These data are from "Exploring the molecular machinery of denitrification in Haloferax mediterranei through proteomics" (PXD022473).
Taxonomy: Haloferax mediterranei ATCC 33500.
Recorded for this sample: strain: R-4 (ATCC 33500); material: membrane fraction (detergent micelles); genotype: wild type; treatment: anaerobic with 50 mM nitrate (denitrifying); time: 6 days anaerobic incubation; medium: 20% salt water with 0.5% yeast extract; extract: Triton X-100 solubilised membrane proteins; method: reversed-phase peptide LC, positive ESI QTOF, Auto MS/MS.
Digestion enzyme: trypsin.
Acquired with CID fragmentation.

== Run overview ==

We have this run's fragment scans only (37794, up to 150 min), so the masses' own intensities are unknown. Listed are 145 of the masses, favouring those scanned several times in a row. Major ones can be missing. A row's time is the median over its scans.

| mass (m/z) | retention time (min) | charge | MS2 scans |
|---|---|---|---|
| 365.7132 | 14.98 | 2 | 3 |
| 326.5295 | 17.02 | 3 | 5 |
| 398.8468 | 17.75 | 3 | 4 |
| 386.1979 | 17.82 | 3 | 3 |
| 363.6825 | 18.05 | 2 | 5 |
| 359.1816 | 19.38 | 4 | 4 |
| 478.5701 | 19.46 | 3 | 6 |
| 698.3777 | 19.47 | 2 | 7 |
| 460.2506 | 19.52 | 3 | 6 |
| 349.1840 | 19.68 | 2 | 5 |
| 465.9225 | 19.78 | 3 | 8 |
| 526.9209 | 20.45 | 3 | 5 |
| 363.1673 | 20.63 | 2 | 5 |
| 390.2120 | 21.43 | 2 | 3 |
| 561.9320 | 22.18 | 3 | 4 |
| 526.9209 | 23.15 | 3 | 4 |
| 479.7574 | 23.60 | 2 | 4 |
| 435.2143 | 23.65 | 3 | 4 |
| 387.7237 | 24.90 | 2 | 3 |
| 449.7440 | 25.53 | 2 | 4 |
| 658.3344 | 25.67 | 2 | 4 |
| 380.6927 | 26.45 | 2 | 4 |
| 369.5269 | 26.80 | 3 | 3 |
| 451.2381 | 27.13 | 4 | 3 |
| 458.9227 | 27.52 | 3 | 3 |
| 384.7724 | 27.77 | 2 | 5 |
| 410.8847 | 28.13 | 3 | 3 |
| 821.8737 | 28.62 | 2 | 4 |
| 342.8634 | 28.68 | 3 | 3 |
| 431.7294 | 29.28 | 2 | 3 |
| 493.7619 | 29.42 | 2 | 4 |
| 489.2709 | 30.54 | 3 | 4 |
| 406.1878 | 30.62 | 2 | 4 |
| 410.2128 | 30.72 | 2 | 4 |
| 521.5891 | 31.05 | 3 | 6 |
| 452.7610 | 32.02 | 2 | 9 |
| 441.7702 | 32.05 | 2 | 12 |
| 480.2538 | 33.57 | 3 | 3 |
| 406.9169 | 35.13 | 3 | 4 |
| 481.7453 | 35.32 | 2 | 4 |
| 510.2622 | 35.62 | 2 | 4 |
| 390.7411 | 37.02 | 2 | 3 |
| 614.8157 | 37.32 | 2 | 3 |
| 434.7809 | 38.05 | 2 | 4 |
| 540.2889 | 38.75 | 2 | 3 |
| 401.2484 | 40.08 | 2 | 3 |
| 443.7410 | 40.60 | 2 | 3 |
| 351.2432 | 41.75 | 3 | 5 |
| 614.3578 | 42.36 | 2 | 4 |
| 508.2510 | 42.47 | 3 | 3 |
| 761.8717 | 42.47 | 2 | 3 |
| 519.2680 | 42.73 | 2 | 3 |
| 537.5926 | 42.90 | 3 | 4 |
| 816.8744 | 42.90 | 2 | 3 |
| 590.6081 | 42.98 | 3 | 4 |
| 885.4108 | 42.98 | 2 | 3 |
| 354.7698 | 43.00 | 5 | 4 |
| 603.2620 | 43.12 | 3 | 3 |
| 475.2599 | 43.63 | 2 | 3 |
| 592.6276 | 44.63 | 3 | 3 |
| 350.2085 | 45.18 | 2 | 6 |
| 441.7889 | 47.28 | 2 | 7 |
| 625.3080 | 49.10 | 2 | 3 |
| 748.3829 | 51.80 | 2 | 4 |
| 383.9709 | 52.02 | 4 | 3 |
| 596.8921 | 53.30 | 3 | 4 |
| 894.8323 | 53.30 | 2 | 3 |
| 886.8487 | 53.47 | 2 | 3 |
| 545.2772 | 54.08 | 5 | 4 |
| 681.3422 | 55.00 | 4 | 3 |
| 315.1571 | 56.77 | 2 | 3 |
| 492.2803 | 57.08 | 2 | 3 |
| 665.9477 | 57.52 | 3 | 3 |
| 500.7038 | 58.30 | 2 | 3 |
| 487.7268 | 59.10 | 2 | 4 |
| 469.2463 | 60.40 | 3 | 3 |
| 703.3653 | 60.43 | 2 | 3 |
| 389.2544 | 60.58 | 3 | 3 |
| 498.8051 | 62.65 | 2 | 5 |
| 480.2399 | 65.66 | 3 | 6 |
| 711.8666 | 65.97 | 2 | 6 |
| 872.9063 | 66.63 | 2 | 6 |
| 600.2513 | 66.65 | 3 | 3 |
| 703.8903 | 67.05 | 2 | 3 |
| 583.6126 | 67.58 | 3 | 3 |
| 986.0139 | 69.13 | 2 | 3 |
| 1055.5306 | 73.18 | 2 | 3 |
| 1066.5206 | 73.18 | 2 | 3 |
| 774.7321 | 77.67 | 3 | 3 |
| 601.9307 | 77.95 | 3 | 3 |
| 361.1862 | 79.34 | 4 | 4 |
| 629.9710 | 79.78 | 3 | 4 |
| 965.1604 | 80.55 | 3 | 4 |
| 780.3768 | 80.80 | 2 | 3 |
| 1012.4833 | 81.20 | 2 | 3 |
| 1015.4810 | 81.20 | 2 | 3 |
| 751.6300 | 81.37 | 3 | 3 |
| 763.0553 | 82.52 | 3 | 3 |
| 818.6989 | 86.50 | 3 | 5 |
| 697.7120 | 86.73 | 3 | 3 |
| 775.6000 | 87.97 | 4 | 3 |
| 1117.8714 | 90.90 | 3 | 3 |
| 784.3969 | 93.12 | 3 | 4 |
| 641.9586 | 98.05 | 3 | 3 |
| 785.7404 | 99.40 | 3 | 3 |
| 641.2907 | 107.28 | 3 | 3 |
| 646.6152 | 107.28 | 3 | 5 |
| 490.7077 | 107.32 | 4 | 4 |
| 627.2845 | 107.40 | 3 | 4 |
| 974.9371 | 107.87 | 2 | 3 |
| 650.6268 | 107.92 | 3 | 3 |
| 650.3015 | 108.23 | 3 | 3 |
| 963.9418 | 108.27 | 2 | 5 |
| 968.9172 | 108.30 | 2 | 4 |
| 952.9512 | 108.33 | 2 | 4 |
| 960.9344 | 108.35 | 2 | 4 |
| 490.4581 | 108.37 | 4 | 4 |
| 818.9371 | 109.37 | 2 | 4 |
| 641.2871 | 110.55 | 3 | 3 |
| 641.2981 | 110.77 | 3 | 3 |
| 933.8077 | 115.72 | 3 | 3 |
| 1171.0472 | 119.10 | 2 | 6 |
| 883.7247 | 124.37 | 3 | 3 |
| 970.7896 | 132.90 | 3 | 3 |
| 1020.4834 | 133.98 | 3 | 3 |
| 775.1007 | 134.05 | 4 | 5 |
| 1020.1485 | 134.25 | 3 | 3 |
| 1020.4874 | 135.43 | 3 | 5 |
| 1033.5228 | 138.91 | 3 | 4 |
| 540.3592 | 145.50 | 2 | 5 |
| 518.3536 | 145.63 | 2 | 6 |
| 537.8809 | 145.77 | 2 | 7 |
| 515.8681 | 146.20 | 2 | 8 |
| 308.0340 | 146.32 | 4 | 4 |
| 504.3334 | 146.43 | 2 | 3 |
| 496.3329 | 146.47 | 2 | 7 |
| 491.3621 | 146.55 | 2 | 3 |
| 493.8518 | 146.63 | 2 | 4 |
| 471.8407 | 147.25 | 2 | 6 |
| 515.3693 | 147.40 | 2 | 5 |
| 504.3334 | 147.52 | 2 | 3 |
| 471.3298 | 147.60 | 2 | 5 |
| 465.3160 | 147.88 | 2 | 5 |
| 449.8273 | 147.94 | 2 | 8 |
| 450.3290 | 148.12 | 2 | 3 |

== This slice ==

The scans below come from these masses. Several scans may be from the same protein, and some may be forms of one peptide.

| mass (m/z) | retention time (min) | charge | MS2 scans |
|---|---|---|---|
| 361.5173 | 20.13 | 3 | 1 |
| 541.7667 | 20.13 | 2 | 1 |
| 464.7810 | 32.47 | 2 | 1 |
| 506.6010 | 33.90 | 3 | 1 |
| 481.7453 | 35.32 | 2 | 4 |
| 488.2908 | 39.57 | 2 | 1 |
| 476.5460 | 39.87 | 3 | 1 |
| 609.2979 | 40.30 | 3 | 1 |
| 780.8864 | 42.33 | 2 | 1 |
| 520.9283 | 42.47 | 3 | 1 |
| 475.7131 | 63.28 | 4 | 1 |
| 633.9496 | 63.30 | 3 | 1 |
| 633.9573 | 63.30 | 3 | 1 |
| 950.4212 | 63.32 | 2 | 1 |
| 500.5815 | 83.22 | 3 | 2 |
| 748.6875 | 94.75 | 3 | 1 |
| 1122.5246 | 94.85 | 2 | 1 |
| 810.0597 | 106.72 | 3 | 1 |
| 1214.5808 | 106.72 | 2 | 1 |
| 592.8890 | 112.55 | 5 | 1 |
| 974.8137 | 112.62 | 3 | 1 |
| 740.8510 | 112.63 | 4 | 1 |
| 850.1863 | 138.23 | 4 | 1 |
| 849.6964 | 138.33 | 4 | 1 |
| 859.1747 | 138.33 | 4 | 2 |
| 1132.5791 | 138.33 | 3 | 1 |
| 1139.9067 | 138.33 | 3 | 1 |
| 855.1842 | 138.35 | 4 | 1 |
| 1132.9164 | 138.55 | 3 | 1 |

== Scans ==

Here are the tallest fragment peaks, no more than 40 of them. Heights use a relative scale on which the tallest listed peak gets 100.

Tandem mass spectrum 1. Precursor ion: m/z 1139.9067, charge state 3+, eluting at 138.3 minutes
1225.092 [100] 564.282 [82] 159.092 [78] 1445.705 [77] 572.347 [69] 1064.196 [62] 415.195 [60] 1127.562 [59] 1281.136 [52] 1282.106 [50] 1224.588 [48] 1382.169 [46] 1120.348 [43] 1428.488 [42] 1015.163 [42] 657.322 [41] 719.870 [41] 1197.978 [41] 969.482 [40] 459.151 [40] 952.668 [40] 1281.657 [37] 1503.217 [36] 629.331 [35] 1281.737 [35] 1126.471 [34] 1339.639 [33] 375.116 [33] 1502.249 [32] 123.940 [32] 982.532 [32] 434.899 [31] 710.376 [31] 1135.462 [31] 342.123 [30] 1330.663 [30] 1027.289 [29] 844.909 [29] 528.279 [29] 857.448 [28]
Suggested sequence: VEWLETVIPYLESLGLDVPDPDEVDKPTAR with a sodium ion in place of a proton (+21.982 Da) (unlocalised)
Confidence: about even, 40%
Protein: Phenylacetate-CoA oxygenase subunit PaaI (paaC, I3RB87), if the peptide is right
Fragment ions: {"572.347": "y5", "1127.562": "y10", "564.282": "y10++", "1339.639": "y12", "844.909": "y15++", "1224.588": "y22++", "1281.136": "y23++", "1330.663": "y24++", "1445.705": "y26++", "1502.249": "y27++", "415.195": "b3", "528.279": "b4", "657.322": "b5", "857.448": "b7", "159.092": "imm(W)", "1225.092": "y22++ isotope"}

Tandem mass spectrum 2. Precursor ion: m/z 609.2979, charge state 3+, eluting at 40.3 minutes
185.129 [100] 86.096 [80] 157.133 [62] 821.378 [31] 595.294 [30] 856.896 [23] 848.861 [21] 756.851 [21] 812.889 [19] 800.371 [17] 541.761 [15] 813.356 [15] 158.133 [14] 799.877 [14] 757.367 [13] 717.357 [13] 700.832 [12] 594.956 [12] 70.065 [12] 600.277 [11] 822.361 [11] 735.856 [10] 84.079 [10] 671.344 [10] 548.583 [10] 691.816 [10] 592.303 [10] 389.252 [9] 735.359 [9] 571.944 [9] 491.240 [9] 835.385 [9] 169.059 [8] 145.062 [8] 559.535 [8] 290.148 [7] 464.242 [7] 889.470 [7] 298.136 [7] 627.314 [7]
Suggested sequence: LAEGDSK[+43.0058]EHVQDALDR
Confidence: about even, 40%
Protein: Phenylacetate-CoA oxygenase subunit PaaI (paaC, I3RB87), if the peptide is right
Fragment ions: {"290.148": "y2", "717.357": "y6", "541.761": "y9++", "627.314": "y10++", "756.851": "y13++", "821.378": "y14++", "856.896": "y15++", "185.129": "b2", "157.133": "a2", "86.096": "imm(L/I)"}

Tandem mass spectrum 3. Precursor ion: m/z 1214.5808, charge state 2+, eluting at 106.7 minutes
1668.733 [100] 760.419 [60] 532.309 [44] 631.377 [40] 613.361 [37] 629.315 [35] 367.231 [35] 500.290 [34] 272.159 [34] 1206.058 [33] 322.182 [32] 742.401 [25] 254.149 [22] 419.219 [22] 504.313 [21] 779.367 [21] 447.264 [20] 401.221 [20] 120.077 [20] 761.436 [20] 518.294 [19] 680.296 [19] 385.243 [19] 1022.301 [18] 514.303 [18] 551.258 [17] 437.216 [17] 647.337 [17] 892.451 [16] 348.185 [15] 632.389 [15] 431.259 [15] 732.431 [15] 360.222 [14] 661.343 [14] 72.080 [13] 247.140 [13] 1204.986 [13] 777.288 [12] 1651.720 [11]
Suggested sequence: ALSLFVEPEYEEEIVENDFR
Confidence: almost certain, 99%
Protein: Phenylacetate-CoA oxygenase subunit PaaI (paaC, I3RB87)
Fragment ions: {"322.182": "y2", "437.216": "y3", "551.258": "y4", "680.296": "y5", "779.367": "y6", "892.451": "y7", "1668.733": "y13", "272.159": "b3", "385.243": "b4", "532.309": "b5", "631.377": "b6", "760.419": "b7", "1651.720": "y13-NH3", "254.149": "b3-H2O", "367.231": "b4-H2O", "514.303": "b5-H2O", "613.361": "b6-H2O", "742.401": "b7-H2O", "504.313": "a5", "1206.058": "parent-NH3++", "777.288": "internal PEYEEE", "72.080": "imm(V)", "120.077": "imm(F)"}

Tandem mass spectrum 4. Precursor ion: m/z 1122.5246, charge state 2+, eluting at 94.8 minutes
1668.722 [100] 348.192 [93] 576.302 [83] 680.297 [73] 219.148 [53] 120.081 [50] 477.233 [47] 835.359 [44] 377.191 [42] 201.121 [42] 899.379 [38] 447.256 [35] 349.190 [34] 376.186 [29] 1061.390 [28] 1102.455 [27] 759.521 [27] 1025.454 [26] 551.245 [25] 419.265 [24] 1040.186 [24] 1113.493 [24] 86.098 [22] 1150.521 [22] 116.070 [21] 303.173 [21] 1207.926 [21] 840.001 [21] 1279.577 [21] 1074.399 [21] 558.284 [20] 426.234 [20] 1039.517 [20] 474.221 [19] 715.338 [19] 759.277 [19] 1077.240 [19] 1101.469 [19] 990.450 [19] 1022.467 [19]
Compared with scan 3, the neutral mass is about 184.11 Da lighter. The peaks in common include that scan's y4, y5 and y13. Shifted by that mass: that scan's b5 to 348.192 (b3 here), b6 to 447.256 (b4 here), b7 to 576.302 (b5 here).
Suggested sequence: SLFVEPEYEEEIVENDFR
Confidence: highly likely, 90%
Protein: Phenylacetate-CoA oxygenase subunit PaaI (paaC, I3RB87)
Fragment ions: {"551.245": "y4", "680.297": "y5", "1150.521": "y9", "1279.577": "y10", "1668.722": "y13", "899.379": "y14++", "1022.467": "y16++", "201.121": "b2", "348.192": "b3", "447.256": "b4", "576.302": "b5", "558.284": "b5-H2O", "419.265": "a4", "1113.493": "parent-H2O++", "376.186": "internal FVE", "86.098": "imm(L/I)", "120.081": "imm(F)"}

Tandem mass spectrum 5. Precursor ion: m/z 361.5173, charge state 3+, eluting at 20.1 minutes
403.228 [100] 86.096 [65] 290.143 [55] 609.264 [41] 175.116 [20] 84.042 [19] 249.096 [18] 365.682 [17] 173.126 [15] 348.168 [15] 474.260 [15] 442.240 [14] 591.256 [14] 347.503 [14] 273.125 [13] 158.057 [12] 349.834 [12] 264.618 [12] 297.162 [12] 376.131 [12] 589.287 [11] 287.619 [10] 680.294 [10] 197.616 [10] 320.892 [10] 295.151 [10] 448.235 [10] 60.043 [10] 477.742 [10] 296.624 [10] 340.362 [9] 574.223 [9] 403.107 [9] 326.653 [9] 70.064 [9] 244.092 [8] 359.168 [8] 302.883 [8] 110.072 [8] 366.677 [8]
Suggested sequence: EHVQDALDR
Confidence: highly likely, 90%
Protein: Phenylacetate-CoA oxygenase subunit PaaI (paaC, I3RB87)
Fragment ions: {"175.116": "y1", "290.143": "y2", "403.228": "y3", "474.260": "y4", "589.287": "y5", "295.151": "y5++", "609.264": "b5", "680.294": "b6", "249.096": "b2-H2O", "348.168": "b3-H2O", "591.256": "b5-H2O", "296.624": "b5-NH3++", "244.092": "internal QD", "86.096": "imm(L/I)", "110.072": "imm(H)"}

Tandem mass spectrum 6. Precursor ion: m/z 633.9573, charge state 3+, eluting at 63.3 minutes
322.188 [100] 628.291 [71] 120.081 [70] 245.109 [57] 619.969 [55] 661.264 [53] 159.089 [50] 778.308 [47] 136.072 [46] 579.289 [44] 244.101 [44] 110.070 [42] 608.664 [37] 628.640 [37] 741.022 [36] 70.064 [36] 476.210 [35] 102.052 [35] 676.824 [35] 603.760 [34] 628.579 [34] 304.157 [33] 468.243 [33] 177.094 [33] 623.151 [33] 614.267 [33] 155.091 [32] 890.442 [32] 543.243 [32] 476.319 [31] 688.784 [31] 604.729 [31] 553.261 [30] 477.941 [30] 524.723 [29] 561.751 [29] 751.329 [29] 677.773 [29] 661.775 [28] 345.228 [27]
Suggested sequence: DGTHTEHWDELAADFR
Confidence: highly likely, 90%
Protein: Phenylacetate-CoA oxygenase subunit PaaI (paaC, I3RB87)
Fragment ions: {"322.188": "y2", "579.289": "y5", "778.308": "b7", "604.729": "b10++", "661.264": "b11++", "553.261": "y9-NH3++", "110.070": "imm(H)", "120.081": "imm(F)", "159.089": "imm(W)"}

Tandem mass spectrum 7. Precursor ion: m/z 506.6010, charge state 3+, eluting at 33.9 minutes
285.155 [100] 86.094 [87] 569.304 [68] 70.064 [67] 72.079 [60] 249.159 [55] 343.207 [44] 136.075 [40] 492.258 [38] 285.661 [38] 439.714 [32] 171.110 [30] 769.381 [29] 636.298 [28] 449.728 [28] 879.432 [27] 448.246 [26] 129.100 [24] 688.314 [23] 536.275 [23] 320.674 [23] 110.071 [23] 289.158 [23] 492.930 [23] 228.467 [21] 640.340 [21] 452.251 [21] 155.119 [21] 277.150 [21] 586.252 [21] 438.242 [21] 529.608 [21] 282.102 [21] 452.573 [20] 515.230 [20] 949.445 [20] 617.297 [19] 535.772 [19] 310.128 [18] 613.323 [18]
Suggested sequence: KTYNELEAPEPAR
Confidence: highly likely, 90%
Protein: Phenylacetate-CoA oxygenase subunit PaaI (paaC, I3RB87)
Fragment ions: {"343.207": "y3", "569.304": "y5", "285.155": "y5++", "640.340": "y6", "320.674": "y6++", "769.381": "y7", "636.298": "b5", "439.714": "b7++", "70.064": "imm(P)", "86.094": "imm(L/I)", "136.075": "imm(Y)"}

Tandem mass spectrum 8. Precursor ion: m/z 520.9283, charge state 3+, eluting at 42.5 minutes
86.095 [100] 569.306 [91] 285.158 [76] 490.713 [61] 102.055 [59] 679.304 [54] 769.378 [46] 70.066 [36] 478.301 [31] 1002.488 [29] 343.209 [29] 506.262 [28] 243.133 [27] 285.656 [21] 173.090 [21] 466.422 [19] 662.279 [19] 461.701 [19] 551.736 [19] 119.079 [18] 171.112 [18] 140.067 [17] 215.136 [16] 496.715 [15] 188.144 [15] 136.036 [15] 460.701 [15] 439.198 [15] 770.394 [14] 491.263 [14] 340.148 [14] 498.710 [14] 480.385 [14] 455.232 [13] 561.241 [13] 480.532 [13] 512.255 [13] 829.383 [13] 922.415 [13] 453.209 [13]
Suggested sequence: K[+43.0058]TYNELEAPEPAR
Confidence: about even, 40%
Protein: Phenylacetate-CoA oxygenase subunit PaaI (paaC, I3RB87), if the peptide is right
Fragment ions: {"343.209": "y3", "569.306": "y5", "285.158": "y5++", "769.378": "y7", "506.262": "y9++", "679.304": "b5", "455.232": "y4-NH3", "662.279": "b5-NH3", "243.133": "internal EL", "70.066": "imm(P)", "86.095": "imm(L/I)", "102.055": "imm(E)"}

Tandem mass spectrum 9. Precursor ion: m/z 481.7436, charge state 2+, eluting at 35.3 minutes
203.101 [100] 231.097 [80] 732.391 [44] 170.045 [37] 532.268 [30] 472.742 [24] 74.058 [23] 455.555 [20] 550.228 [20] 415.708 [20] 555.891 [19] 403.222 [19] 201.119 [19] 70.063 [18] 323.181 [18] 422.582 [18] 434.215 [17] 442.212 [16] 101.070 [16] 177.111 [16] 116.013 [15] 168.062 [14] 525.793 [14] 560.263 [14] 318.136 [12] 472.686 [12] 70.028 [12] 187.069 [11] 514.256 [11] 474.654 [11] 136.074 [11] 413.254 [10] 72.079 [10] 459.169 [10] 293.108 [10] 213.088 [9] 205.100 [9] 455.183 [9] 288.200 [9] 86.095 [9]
Suggested sequence: TESIEDLR
Confidence: almost certain, 99%
Protein: Phenylacetate-CoA oxygenase subunit PaaI (paaC, I3RB87)
Fragment ions: {"288.200": "y2", "403.222": "y3", "532.268": "y4", "323.181": "y5++", "732.391": "y6", "231.097": "b2", "560.263": "b5", "514.256": "y4-H2O", "213.088": "b2-H2O", "203.101": "a2", "472.742": "parent-H2O++", "86.095": "imm(L/I)"}

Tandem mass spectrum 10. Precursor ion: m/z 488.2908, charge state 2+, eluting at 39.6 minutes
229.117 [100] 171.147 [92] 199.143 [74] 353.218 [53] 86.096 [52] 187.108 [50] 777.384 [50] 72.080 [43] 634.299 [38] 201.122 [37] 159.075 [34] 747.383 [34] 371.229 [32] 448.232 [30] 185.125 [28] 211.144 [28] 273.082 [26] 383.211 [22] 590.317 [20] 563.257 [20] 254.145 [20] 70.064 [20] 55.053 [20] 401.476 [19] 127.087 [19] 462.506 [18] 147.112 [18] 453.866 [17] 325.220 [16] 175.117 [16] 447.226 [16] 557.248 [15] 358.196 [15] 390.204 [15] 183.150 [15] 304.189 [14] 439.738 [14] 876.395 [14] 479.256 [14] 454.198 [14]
Suggested sequence: unknown

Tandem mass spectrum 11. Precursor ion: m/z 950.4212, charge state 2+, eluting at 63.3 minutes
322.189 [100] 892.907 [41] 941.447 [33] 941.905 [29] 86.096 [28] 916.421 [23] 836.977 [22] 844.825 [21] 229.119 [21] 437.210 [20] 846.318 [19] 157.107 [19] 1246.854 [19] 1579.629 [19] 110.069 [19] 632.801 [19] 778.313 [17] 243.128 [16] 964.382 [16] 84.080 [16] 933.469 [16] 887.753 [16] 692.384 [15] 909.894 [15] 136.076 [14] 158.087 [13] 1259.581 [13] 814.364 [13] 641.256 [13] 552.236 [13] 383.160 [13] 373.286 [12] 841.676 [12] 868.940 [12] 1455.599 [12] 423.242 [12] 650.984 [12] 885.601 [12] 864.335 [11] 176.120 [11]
Suggested sequence: DGTHTEHWDELAADFR
Confidence: highly likely, 90%
Protein: Phenylacetate-CoA oxygenase subunit PaaI (paaC, I3RB87)
Fragment ions: {"322.189": "y2", "437.210": "y3", "692.384": "y6", "1259.581": "y10", "892.907": "y15++", "641.256": "b6", "778.313": "b7", "964.382": "b8", "157.107": "y1-H2O", "941.905": "parent-NH3++", "86.096": "imm(L/I)", "110.069": "imm(H)"}

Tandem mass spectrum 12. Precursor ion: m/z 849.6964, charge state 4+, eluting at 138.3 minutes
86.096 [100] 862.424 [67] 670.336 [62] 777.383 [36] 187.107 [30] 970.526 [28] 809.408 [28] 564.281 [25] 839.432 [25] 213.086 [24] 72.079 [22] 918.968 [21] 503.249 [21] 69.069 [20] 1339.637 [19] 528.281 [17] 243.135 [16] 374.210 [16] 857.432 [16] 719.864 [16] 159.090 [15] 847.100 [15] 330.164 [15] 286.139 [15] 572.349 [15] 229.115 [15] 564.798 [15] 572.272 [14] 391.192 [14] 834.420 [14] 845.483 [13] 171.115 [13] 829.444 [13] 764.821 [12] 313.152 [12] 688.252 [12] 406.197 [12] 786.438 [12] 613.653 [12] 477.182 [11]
Suggested sequence: VEWLETVIPYLESLGLDVPDPDEVDKPTAR
Confidence: highly likely, 90%
Protein: Phenylacetate-CoA oxygenase subunit PaaI (paaC, I3RB87)
Fragment ions: {"572.349": "y5", "786.438": "y7", "564.281": "y10++", "1339.637": "y12", "670.336": "y12++", "719.864": "y13++", "777.383": "y14++", "862.424": "y16++", "918.968": "y17++", "809.408": "y22+++", "847.100": "y23+++", "229.115": "b2", "528.281": "b4", "857.432": "b7", "970.526": "b8", "839.432": "b7-H2O", "829.444": "a7", "213.086": "internal PD", "243.135": "internal LE", "286.139": "internal GLD", "330.164": "internal ETV", "406.197": "internal YLE", "503.249": "internal PYLE", "72.079": "imm(V)", "86.096": "imm(L/I)", "159.090": "imm(W)"}

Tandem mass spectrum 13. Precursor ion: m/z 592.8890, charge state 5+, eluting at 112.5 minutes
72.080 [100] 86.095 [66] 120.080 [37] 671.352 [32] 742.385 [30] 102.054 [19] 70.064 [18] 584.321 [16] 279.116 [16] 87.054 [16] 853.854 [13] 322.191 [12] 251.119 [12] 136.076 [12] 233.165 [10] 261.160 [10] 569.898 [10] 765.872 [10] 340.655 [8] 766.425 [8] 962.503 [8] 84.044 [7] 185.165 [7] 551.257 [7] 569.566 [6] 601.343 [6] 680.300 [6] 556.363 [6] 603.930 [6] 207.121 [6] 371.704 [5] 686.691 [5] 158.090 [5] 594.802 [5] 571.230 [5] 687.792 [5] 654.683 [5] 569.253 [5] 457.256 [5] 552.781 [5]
Suggested sequence: LFPHALSLFVEPEYEEEIVENDFR, carrying a potassium ion in place of a proton (+37.956 Da) at an undetermined site
Confidence: about even, 40%
Protein: Phenylacetate-CoA oxygenase subunit PaaI (paaC, I3RB87), if the peptide is right
Fragment ions: {"322.191": "y2", "551.257": "y4", "680.300": "y5", "340.655": "y5++", "853.854": "y13++", "261.160": "b2", "766.425": "b7", "158.090": "y1-NH3", "233.165": "a2", "70.064": "imm(P)", "72.080": "imm(V)", "84.044": "imm(E-H2O)", "86.095": "imm(L/I)", "87.054": "imm(N)", "102.054": "imm(E)", "120.080": "imm(F)", "136.076": "imm(Y)"}

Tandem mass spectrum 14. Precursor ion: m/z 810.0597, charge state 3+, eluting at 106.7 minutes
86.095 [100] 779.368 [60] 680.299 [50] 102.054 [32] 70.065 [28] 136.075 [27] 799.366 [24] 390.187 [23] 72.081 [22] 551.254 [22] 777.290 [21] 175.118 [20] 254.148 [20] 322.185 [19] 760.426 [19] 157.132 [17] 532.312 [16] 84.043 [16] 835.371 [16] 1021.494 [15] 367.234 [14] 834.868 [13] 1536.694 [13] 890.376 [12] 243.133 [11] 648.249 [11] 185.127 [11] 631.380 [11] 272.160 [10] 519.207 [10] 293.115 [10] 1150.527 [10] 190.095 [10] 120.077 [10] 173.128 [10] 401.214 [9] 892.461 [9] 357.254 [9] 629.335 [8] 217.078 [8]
The same neutral mass as scan 3, at another charge and at about the same time. Recurring here: that scan's b5, b6, b7, y2, y4, y5, y6 and y7.
Suggested sequence: ALSLFVEPEYEEEIVENDFR
Confidence: almost certain, 99%
Protein: Phenylacetate-CoA oxygenase subunit PaaI (paaC, I3RB87)
Fragment ions: {"175.118": "y1", "322.185": "y2", "551.254": "y4", "680.299": "y5", "779.368": "y6", "390.187": "y6++", "892.461": "y7", "1021.494": "y8", "1150.527": "y9", "834.868": "y13++", "185.127": "b2", "272.160": "b3", "532.312": "b5", "631.380": "b6", "760.426": "b7", "1536.694": "b13", "890.376": "y14-H2O++", "254.148": "b3-H2O", "367.234": "b4-H2O", "157.132": "a2", "243.133": "internal EI", "293.115": "internal EY", "519.207": "internal EPEY", "648.249": "internal PEYEE", "777.290": "internal PEYEEE", "70.065": "imm(P)", "72.081": "imm(V)", "84.043": "imm(E-H2O)", "86.095": "imm(L/I)", "102.054": "imm(E)", "136.075": "imm(Y)", "835.371": "y13++ isotope"}

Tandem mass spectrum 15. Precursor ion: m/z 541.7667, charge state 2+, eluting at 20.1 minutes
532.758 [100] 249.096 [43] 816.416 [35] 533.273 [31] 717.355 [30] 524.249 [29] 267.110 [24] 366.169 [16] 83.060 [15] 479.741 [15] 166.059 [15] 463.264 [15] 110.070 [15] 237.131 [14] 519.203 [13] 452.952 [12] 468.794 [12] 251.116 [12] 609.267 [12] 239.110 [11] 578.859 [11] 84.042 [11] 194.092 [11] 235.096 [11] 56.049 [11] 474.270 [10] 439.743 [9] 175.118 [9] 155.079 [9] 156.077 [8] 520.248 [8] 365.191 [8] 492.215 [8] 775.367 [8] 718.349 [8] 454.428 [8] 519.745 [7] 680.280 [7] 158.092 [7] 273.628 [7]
Same neutral mass as scan 5, at another charge and at about the same time. Shared peaks include that scan's b5, y1 and y4.
Suggested sequence: EHVQDALDR
Confidence: almost certain, 99%
Protein: Phenylacetate-CoA oxygenase subunit PaaI (paaC, I3RB87)
Fragment ions: {"175.118": "y1", "474.270": "y4", "717.355": "y6", "816.416": "y7", "267.110": "b2", "609.267": "b5", "158.092": "y1-NH3", "249.096": "b2-H2O", "775.367": "b7-H2O", "239.110": "a2", "532.758": "parent-H2O++", "110.070": "imm(H)"}

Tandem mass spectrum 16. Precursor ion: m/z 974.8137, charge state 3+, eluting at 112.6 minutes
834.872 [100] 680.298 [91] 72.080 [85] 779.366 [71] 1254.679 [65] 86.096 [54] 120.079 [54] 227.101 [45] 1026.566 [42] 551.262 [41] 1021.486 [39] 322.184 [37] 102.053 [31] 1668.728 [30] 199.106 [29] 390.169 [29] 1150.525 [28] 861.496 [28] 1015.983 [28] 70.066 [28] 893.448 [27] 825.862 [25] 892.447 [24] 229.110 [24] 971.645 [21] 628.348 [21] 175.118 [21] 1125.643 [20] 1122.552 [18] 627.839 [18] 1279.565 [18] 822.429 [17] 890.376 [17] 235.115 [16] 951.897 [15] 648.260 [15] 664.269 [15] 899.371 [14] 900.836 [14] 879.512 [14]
Against scan 14, the neutral mass is about 494.26 Da heavier. Recurring here: scan 14's y2, y4, y5, y6, y7, y8, y9 and y13++. Shifted by that mass: that scan's b5 to 1026.566 (b9 here), b6 to 1125.643 (b10 here), b7 to 1254.679 (b11 here).
Suggested sequence: LFPHALSLFVEPEYEEEIVENDFR
Confidence: almost certain, 99%
Protein: Phenylacetate-CoA oxygenase subunit PaaI (paaC, I3RB87)
Fragment ions: {"175.118": "y1", "322.184": "y2", "551.262": "y4", "680.298": "y5", "779.366": "y6", "892.447": "y7", "1021.486": "y8", "1150.525": "y9", "1279.565": "y10", "1668.728": "y13", "834.872": "y13++", "899.371": "y14++", "879.512": "b8", "1026.566": "b9", "1125.643": "b10", "1254.679": "b11", "627.839": "b11++", "822.429": "b14++", "1015.983": "b17++", "825.862": "y13-H2O++", "890.376": "y14-H2O++", "861.496": "b8-H2O", "199.106": "internal EP-CO", "227.101": "internal EP", "70.066": "imm(P)", "72.080": "imm(V)", "86.096": "imm(L/I)", "102.053": "imm(E)", "120.079": "imm(F)", "893.448": "y7 isotope"}

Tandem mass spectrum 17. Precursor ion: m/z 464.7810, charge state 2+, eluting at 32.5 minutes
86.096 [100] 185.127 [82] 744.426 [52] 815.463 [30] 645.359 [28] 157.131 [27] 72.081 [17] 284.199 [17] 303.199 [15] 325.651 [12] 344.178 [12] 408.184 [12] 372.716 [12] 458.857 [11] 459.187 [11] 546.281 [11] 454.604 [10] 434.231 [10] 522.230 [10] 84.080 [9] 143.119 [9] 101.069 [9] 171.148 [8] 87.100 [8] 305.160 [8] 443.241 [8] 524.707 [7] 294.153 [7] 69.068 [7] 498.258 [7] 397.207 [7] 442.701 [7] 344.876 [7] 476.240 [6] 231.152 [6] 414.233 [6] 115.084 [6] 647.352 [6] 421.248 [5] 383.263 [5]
Suggested sequence: IAVVDQGVK
Confidence: almost certain, 99%
Protein: Halolysin (hly, I3R794)
Fragment ions: {"303.199": "y3", "546.281": "y5", "645.359": "y6", "744.426": "y7", "372.716": "y7++", "815.463": "y8", "185.127": "b2", "284.199": "b3", "383.263": "b4", "414.233": "y4-NH3", "157.131": "a2", "72.081": "imm(V)", "84.080": "imm(K-NH3)", "86.096": "imm(L/I)", "87.100": "imm(L/I) isotope"}

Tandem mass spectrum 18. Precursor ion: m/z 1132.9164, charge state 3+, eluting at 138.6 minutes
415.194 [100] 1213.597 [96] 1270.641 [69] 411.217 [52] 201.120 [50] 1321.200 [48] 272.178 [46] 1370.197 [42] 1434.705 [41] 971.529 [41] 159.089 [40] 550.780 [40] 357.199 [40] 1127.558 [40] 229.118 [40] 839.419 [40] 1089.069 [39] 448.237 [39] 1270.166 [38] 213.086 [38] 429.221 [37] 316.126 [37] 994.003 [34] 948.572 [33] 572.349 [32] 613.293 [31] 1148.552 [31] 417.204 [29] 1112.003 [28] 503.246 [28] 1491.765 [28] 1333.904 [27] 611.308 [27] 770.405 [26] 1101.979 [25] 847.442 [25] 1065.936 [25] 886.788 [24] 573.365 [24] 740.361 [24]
Suggested sequence: VEWLETVIPYLESLGLDVPDPDEVDKPTAR via the M+1 peak
Confidence: highly likely, 90%
Protein: Phenylacetate-CoA oxygenase subunit PaaI (paaC, I3RB87)
Fragment ions: {"572.349": "y5", "1127.558": "y10", "1213.597": "y22++", "1370.197": "y25++", "1434.705": "y26++", "229.118": "b2", "415.194": "b3", "613.293": "y11-NH3++", "740.361": "b6-H2O", "839.419": "b7-H2O", "201.120": "a2", "503.246": "internal PYLE", "159.089": "imm(W)"}

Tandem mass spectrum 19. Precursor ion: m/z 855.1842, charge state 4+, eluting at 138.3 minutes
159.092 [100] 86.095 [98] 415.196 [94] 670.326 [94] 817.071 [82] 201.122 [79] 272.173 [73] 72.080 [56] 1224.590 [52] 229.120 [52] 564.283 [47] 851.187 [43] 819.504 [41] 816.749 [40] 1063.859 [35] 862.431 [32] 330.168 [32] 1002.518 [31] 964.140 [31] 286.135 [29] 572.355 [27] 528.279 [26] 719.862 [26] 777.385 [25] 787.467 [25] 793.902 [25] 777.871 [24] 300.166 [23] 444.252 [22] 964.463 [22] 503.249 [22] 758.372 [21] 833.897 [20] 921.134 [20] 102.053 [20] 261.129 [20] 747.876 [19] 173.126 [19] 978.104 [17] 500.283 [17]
Suggested sequence: VEWLETVIPYLESLGLDVPDPDEVDKPTAR with a sodium ion in place of a proton (+21.982 Da) (unlocalised)
Confidence: about even, 40%
Protein: Phenylacetate-CoA oxygenase subunit PaaI (paaC, I3RB87), if the peptide is right
Fragment ions: {"444.252": "y4", "572.355": "y5", "564.283": "y10++", "670.326": "y12++", "719.862": "y13++", "777.385": "y14++", "862.431": "y16++", "1224.590": "y22++", "816.749": "y22+++", "921.134": "y25+++", "964.140": "y26+++", "1063.859": "y28+++", "229.120": "b2", "415.196": "b3", "528.279": "b4", "758.372": "b6", "201.122": "a2", "500.283": "a4", "330.168": "internal ETV", "72.080": "imm(V)", "86.095": "imm(L/I)", "102.053": "imm(E)", "159.092": "imm(W)"}

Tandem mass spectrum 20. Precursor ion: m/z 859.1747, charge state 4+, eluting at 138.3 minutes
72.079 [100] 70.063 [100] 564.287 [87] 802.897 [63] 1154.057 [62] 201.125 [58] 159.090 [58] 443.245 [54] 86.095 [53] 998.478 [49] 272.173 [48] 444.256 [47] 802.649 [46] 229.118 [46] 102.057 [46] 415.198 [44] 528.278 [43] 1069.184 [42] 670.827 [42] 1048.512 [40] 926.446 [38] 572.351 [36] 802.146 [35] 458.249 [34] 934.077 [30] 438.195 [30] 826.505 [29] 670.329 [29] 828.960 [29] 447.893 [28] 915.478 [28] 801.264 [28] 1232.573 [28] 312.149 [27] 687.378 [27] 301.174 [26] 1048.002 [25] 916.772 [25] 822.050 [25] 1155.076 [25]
Suggested sequence: VEWLETVIPYLESLGLDVPDPDEVDKPTAR, carrying a calcium ion in place of two protons (+37.947 Da) at an undetermined site
Confidence: about even, 40%
Protein: Phenylacetate-CoA oxygenase subunit PaaI (paaC, I3RB87), if the peptide is right
Fragment ions: {"444.256": "y4", "572.351": "y5", "687.378": "y6", "915.478": "y8", "458.249": "y8++", "564.287": "y10++", "670.329": "y12++", "1232.573": "y22++", "822.050": "y22+++", "926.446": "y25+++", "1069.184": "y28+++", "802.146": "y28++++", "229.118": "b2", "415.198": "b3", "528.278": "b4", "201.125": "a2", "70.063": "imm(P)", "72.079": "imm(V)", "86.095": "imm(L/I)", "159.090": "imm(W)", "670.827": "y12++ isotope"}

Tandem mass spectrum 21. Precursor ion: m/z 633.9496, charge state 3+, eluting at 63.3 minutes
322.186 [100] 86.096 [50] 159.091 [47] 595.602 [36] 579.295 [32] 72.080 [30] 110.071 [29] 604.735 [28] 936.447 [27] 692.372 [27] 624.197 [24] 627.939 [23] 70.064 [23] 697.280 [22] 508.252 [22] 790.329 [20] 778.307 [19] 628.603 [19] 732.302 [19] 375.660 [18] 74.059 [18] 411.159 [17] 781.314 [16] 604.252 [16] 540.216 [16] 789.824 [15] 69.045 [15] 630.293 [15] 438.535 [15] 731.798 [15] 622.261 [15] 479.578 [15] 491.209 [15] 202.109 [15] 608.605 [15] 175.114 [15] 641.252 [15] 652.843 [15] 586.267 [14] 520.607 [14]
Same neutral mass as scan 11, at another charge and at about the same time. The peaks in common include scan 11's b6, b7, y2 and y6.
Suggested sequence: DGTHTEHWDELAADFR
Confidence: almost certain, 99%
Protein: Phenylacetate-CoA oxygenase subunit PaaI (paaC, I3RB87)
Fragment ions: {"322.186": "y2", "508.252": "y4", "579.295": "y5", "692.372": "y6", "936.447": "y8", "630.293": "y10++", "595.602": "y15+++", "411.159": "b4", "641.252": "b6", "778.307": "b7", "540.216": "b9++", "604.735": "b10++", "732.302": "b13++", "789.824": "b14++", "627.939": "parent-H2O+++", "74.059": "imm(T)", "86.096": "imm(L/I)", "110.071": "imm(H)", "159.091": "imm(W)", "790.329": "b14++ isotope"}

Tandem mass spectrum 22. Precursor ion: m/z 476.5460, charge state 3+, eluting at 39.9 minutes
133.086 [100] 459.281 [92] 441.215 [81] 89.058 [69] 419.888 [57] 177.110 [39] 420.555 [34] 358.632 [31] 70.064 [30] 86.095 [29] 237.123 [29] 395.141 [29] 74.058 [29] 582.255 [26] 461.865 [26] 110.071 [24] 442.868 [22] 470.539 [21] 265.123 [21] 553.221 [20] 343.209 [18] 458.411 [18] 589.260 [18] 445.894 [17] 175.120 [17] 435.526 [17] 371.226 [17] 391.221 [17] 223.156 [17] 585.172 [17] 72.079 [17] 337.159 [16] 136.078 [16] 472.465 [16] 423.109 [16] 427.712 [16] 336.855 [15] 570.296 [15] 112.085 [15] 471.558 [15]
Suggested sequence: none found

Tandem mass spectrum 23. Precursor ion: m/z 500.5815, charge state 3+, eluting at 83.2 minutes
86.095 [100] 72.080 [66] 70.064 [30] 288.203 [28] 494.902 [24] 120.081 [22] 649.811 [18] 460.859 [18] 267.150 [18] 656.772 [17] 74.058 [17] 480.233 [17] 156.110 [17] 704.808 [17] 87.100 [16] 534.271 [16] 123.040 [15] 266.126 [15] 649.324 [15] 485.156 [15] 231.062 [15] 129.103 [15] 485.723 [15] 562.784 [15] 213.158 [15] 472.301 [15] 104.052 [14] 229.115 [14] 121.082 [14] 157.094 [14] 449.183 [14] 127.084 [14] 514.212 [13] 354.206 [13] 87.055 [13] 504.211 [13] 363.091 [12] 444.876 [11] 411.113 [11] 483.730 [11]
Suggested sequence: HMLDLAEGVMDLR
Confidence: about even, 60%
Protein: Presenilin-like membrane protease, A22 family (HFX_1114, I3R3M0), if the peptide is right
Fragment ions: {"288.203": "y2", "534.271": "y4", "483.730": "b9++", "494.902": "parent-NH3+++", "72.080": "imm(V)", "86.095": "imm(L/I)", "104.052": "imm(M)"}

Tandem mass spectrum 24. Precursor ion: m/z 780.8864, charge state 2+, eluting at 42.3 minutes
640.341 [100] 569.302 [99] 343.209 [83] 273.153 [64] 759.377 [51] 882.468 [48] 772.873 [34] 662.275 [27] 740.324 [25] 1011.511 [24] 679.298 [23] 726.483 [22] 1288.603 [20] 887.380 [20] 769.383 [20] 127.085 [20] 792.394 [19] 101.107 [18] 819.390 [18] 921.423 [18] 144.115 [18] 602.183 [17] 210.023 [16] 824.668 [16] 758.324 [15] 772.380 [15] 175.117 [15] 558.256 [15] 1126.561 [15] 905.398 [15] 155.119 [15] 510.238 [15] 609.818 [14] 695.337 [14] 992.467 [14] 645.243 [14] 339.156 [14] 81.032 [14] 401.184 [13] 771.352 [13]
Relative to scan 7, this peptide measures about 42.98 Da heavier. Shared peaks include scan 7's y3, y5, y6 and y7.
Suggested sequence: K[+43.0058]TYNELEAPEPAR
Confidence: more likely than not, 80%
Alternatives: [+43.0058]-KTYNELEAPEPAR - less likely, 10%
Positional isomers that this scan does not fully resolve.
Protein: Phenylacetate-CoA oxygenase subunit PaaI (paaC, I3RB87)
Fragment ions, assuming the first: {"175.117": "y1", "343.209": "y3", "569.302": "y5", "640.341": "y6", "769.383": "y7", "882.468": "y8", "1011.511": "y9", "1288.603": "y11", "695.337": "y12++", "273.153": "b2", "679.298": "b5", "792.394": "b6", "921.423": "b7", "992.467": "b8", "662.275": "b5-NH3", "144.115": "a1", "772.380": "parent-NH3++"}

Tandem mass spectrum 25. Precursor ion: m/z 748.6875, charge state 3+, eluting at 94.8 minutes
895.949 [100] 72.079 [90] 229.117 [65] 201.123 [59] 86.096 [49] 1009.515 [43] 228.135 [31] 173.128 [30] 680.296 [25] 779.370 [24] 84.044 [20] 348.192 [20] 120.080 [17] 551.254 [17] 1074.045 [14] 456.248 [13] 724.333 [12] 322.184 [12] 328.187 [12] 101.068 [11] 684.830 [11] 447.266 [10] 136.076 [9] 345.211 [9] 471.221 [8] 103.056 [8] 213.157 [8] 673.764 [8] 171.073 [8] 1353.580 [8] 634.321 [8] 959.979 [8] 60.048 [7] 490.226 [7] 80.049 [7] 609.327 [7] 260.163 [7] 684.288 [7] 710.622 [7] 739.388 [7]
The same neutral mass as scan 4, in a different charge state and at about the same time. Shared peaks include scan 4's b2, b3, b4, y4 and y5.
Suggested sequence: SLFVEPEYEEEIVENDFR
Confidence: highly likely, 90%
Protein: Phenylacetate-CoA oxygenase subunit PaaI (paaC, I3RB87)
Fragment ions: {"322.184": "y2", "551.254": "y4", "680.296": "y5", "779.370": "y6", "201.123": "b2", "348.192": "b3", "447.266": "b4", "173.128": "a2", "229.117": "internal VE", "72.079": "imm(V)", "84.044": "imm(E-H2O)", "86.096": "imm(L/I)", "120.080": "imm(F)", "136.076": "imm(Y)"}

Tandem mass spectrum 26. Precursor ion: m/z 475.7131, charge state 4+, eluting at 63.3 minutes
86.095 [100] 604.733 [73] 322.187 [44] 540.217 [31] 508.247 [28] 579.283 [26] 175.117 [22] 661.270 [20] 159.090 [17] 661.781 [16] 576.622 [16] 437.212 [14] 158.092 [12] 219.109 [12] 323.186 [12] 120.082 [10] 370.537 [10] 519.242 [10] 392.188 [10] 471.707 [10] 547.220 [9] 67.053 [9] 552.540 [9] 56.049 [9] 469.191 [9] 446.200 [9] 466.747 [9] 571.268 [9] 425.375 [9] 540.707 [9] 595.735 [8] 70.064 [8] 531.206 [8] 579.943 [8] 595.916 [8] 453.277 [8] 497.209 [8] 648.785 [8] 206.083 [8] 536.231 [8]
Same neutral mass as scan 21, in a different charge state and at about the same time. The peaks in common include scan 21's b10++, y2, y4 and y5.
Suggested sequence: DGTHTEHWDELAADFR
Confidence: almost certain, 99%
Protein: Phenylacetate-CoA oxygenase subunit PaaI (paaC, I3RB87)
Fragment ions: {"175.117": "y1", "322.187": "y2", "437.212": "y3", "219.109": "y3++", "508.247": "y4", "579.283": "y5", "206.083": "b4++", "604.733": "b10++", "661.270": "b11++", "158.092": "y1-NH3", "531.206": "b9-H2O++", "86.095": "imm(L/I)", "120.082": "imm(F)", "159.090": "imm(W)"}

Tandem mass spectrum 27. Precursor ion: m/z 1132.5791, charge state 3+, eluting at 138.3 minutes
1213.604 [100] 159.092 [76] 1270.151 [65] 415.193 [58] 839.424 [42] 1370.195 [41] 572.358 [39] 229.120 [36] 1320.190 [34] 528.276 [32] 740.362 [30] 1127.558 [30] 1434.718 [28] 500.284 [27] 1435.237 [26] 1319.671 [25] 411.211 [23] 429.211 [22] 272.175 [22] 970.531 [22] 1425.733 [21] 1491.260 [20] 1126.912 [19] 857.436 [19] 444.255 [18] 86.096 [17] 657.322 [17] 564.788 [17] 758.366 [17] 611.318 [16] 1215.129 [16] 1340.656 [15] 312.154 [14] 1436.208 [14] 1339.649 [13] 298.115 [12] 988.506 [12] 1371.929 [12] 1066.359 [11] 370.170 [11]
Same neutral mass as scan 12, in a different charge state and at about the same time. Shared peaks include that scan's b2, b4, b7, b8, y5 and y12.
Suggested sequence: VEWLETVIPYLESLGLDVPDPDEVDKPTAR
Confidence: highly likely, 90%
Protein: Phenylacetate-CoA oxygenase subunit PaaI (paaC, I3RB87)
Fragment ions: {"444.255": "y4", "572.358": "y5", "1127.558": "y10", "1339.649": "y12", "1213.604": "y22++", "1270.151": "y23++", "1319.671": "y24++", "1370.195": "y25++", "1434.718": "y26++", "1491.260": "y27++", "229.120": "b2", "415.193": "b3", "528.276": "b4", "657.322": "b5", "758.366": "b6", "857.436": "b7", "970.531": "b8", "1425.733": "y26-H2O++", "740.362": "b6-H2O", "839.424": "b7-H2O", "500.284": "a4", "1126.912": "parent-NH3+++", "312.154": "internal DVP", "429.211": "internal EWL", "86.096": "imm(L/I)", "159.092": "imm(W)", "1340.656": "y12 isotope"}

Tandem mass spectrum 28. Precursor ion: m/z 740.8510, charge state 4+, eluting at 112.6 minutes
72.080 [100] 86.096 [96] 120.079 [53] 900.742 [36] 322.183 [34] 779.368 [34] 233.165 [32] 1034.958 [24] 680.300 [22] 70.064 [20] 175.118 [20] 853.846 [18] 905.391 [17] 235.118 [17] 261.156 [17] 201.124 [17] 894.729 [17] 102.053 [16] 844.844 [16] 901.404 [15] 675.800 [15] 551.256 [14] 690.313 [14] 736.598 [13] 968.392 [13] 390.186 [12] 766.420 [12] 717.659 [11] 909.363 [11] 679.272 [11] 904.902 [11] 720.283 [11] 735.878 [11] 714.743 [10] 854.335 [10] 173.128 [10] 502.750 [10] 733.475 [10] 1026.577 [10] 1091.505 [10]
Suggested sequence: LFPHALSLFVEPEYEEEIVENDFR with a potassium ion in place of a proton (+37.956 Da); the site is not settled
Confidence: about even, 40%
Protein: Phenylacetate-CoA oxygenase subunit PaaI (paaC, I3RB87), if the peptide is right
Fragment ions: {"175.118": "y1", "322.183": "y2", "551.256": "y4", "680.300": "y5", "779.368": "y6", "390.186": "y6++", "853.846": "y13++", "900.742": "y22+++", "261.156": "b2", "766.420": "b7", "1026.577": "b9", "1034.958": "b17++", "1091.505": "b18++", "844.844": "y13-H2O++", "909.363": "y14-H2O++", "233.165": "a2", "736.598": "parent-NH3++++", "173.128": "internal LS-CO", "201.124": "internal LS", "235.118": "internal PH", "70.064": "imm(P)", "72.080": "imm(V)", "86.096": "imm(L/I)", "102.053": "imm(E)", "120.079": "imm(F)"}

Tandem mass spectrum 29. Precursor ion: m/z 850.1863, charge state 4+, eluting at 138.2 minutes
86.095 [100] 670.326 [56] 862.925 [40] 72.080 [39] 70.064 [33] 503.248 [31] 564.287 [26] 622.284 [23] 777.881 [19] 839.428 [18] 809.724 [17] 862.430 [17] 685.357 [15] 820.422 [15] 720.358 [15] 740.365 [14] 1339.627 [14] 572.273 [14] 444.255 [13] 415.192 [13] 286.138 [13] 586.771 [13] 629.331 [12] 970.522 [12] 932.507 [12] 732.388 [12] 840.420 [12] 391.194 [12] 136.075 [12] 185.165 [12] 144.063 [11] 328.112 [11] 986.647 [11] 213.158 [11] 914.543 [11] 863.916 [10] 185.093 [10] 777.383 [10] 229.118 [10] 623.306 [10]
Suggested sequence: VEWLETVIPYLESLGLDVPDPDEVDKPTAR via the M+2 peak
Confidence: highly likely, 90%
Protein: Phenylacetate-CoA oxygenase subunit PaaI (paaC, I3RB87)
Fragment ions: {"444.255": "y4", "564.287": "y10++", "1339.627": "y12", "670.326": "y12++", "777.383": "y14++", "862.430": "y16++", "229.118": "b2", "415.192": "b3", "970.522": "b8", "740.365": "b6-H2O", "839.428": "b7-H2O", "185.165": "internal VI-CO", "213.158": "internal VI", "286.138": "internal GLD", "328.112": "internal DPD", "503.248": "internal PYLE", "70.064": "imm(P)", "72.080": "imm(V)", "86.095": "imm(L/I)", "136.075": "imm(Y)", "777.881": "y14++ isotope", "862.925": "y16++ isotope"}

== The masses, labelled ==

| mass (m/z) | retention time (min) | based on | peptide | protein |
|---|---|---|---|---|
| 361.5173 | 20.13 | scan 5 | EHVQDALDR | paaC |
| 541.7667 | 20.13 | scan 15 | EHVQDALDR | paaC |
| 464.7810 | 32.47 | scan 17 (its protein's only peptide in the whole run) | IAVVDQGVK | hly (rests on one peptide) |
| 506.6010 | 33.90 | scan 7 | KTYNELEAPEPAR | paaC |
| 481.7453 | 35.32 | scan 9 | TESIEDLR | paaC |
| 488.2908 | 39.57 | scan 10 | unknown | - |
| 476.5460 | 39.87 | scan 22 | unknown | - |
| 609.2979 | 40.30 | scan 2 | LAEGDSK[+43.0058]EHVQDALDR (only a guess) | paaC, if the peptide is right |
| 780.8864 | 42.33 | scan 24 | K[+43.0058]TYNELEAPEPAR (site uncertain) | paaC |
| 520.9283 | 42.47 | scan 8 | K[+43.0058]TYNELEAPEPAR (only a guess) | paaC, if the peptide is right |
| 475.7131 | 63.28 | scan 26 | DGTHTEHWDELAADFR | paaC |
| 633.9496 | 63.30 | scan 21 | DGTHTEHWDELAADFR | paaC |
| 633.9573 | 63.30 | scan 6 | DGTHTEHWDELAADFR | paaC |
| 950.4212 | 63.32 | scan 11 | DGTHTEHWDELAADFR | paaC |
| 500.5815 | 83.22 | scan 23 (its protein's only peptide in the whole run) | HMLDLAEGVMDLR (uncertain) | Presenilin-like membrane protease, A22 family (I3R3M0), if the peptide is right (rests on one peptide) |
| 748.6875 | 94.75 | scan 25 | SLFVEPEYEEEIVENDFR | paaC |
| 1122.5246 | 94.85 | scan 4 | SLFVEPEYEEEIVENDFR | paaC |
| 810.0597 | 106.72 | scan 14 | ALSLFVEPEYEEEIVENDFR | paaC |
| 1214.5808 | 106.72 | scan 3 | ALSLFVEPEYEEEIVENDFR | paaC |
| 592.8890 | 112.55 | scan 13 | LFPHALSLFVEPEYEEEIVENDFR with a potassium ion in place of a proton (+37.956 Da) (unlocalised) (only a guess) | paaC, if the peptide is right |
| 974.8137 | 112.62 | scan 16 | LFPHALSLFVEPEYEEEIVENDFR | paaC |
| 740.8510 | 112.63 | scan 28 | LFPHALSLFVEPEYEEEIVENDFR, carrying a potassium ion in place of a proton (+37.956 Da) at an undetermined site (only a guess) | paaC, if the peptide is right |
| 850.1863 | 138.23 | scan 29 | VEWLETVIPYLESLGLDVPDPDEVDKPTAR via the M+2 peak | paaC |
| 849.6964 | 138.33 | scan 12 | VEWLETVIPYLESLGLDVPDPDEVDKPTAR | paaC |
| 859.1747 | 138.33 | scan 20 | VEWLETVIPYLESLGLDVPDPDEVDKPTAR and a calcium ion in place of two protons (+37.947 Da), position not fixed by the fragments (only a guess) | paaC, if the peptide is right |
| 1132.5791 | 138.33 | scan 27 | VEWLETVIPYLESLGLDVPDPDEVDKPTAR | paaC |
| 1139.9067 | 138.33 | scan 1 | VEWLETVIPYLESLGLDVPDPDEVDKPTAR, carrying a sodium ion in place of a proton (+21.982 Da) at an undetermined site (only a guess) | paaC, if the peptide is right |
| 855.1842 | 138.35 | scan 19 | VEWLETVIPYLESLGLDVPDPDEVDKPTAR + a sodium ion in place of a proton (+21.982 Da) (site open) (only a guess) | paaC, if the peptide is right |
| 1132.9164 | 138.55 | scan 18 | VEWLETVIPYLESLGLDVPDPDEVDKPTAR via the M+1 peak | paaC |

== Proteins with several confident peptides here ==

- Scans 3, 4, 5, 6, 7, 9, 11, 12, 14, 15, 16, 18, 21, 24, 25, 26, 27 and 29: 8 peptides of Phenylacetate-CoA oxygenase subunit PaaI (paaC, I3RB87). These scans cover residues 165-235 and 238-266 of its 272 residues. Scans 1, 2, 8, 13, 19, 20 and 28 may belong here too.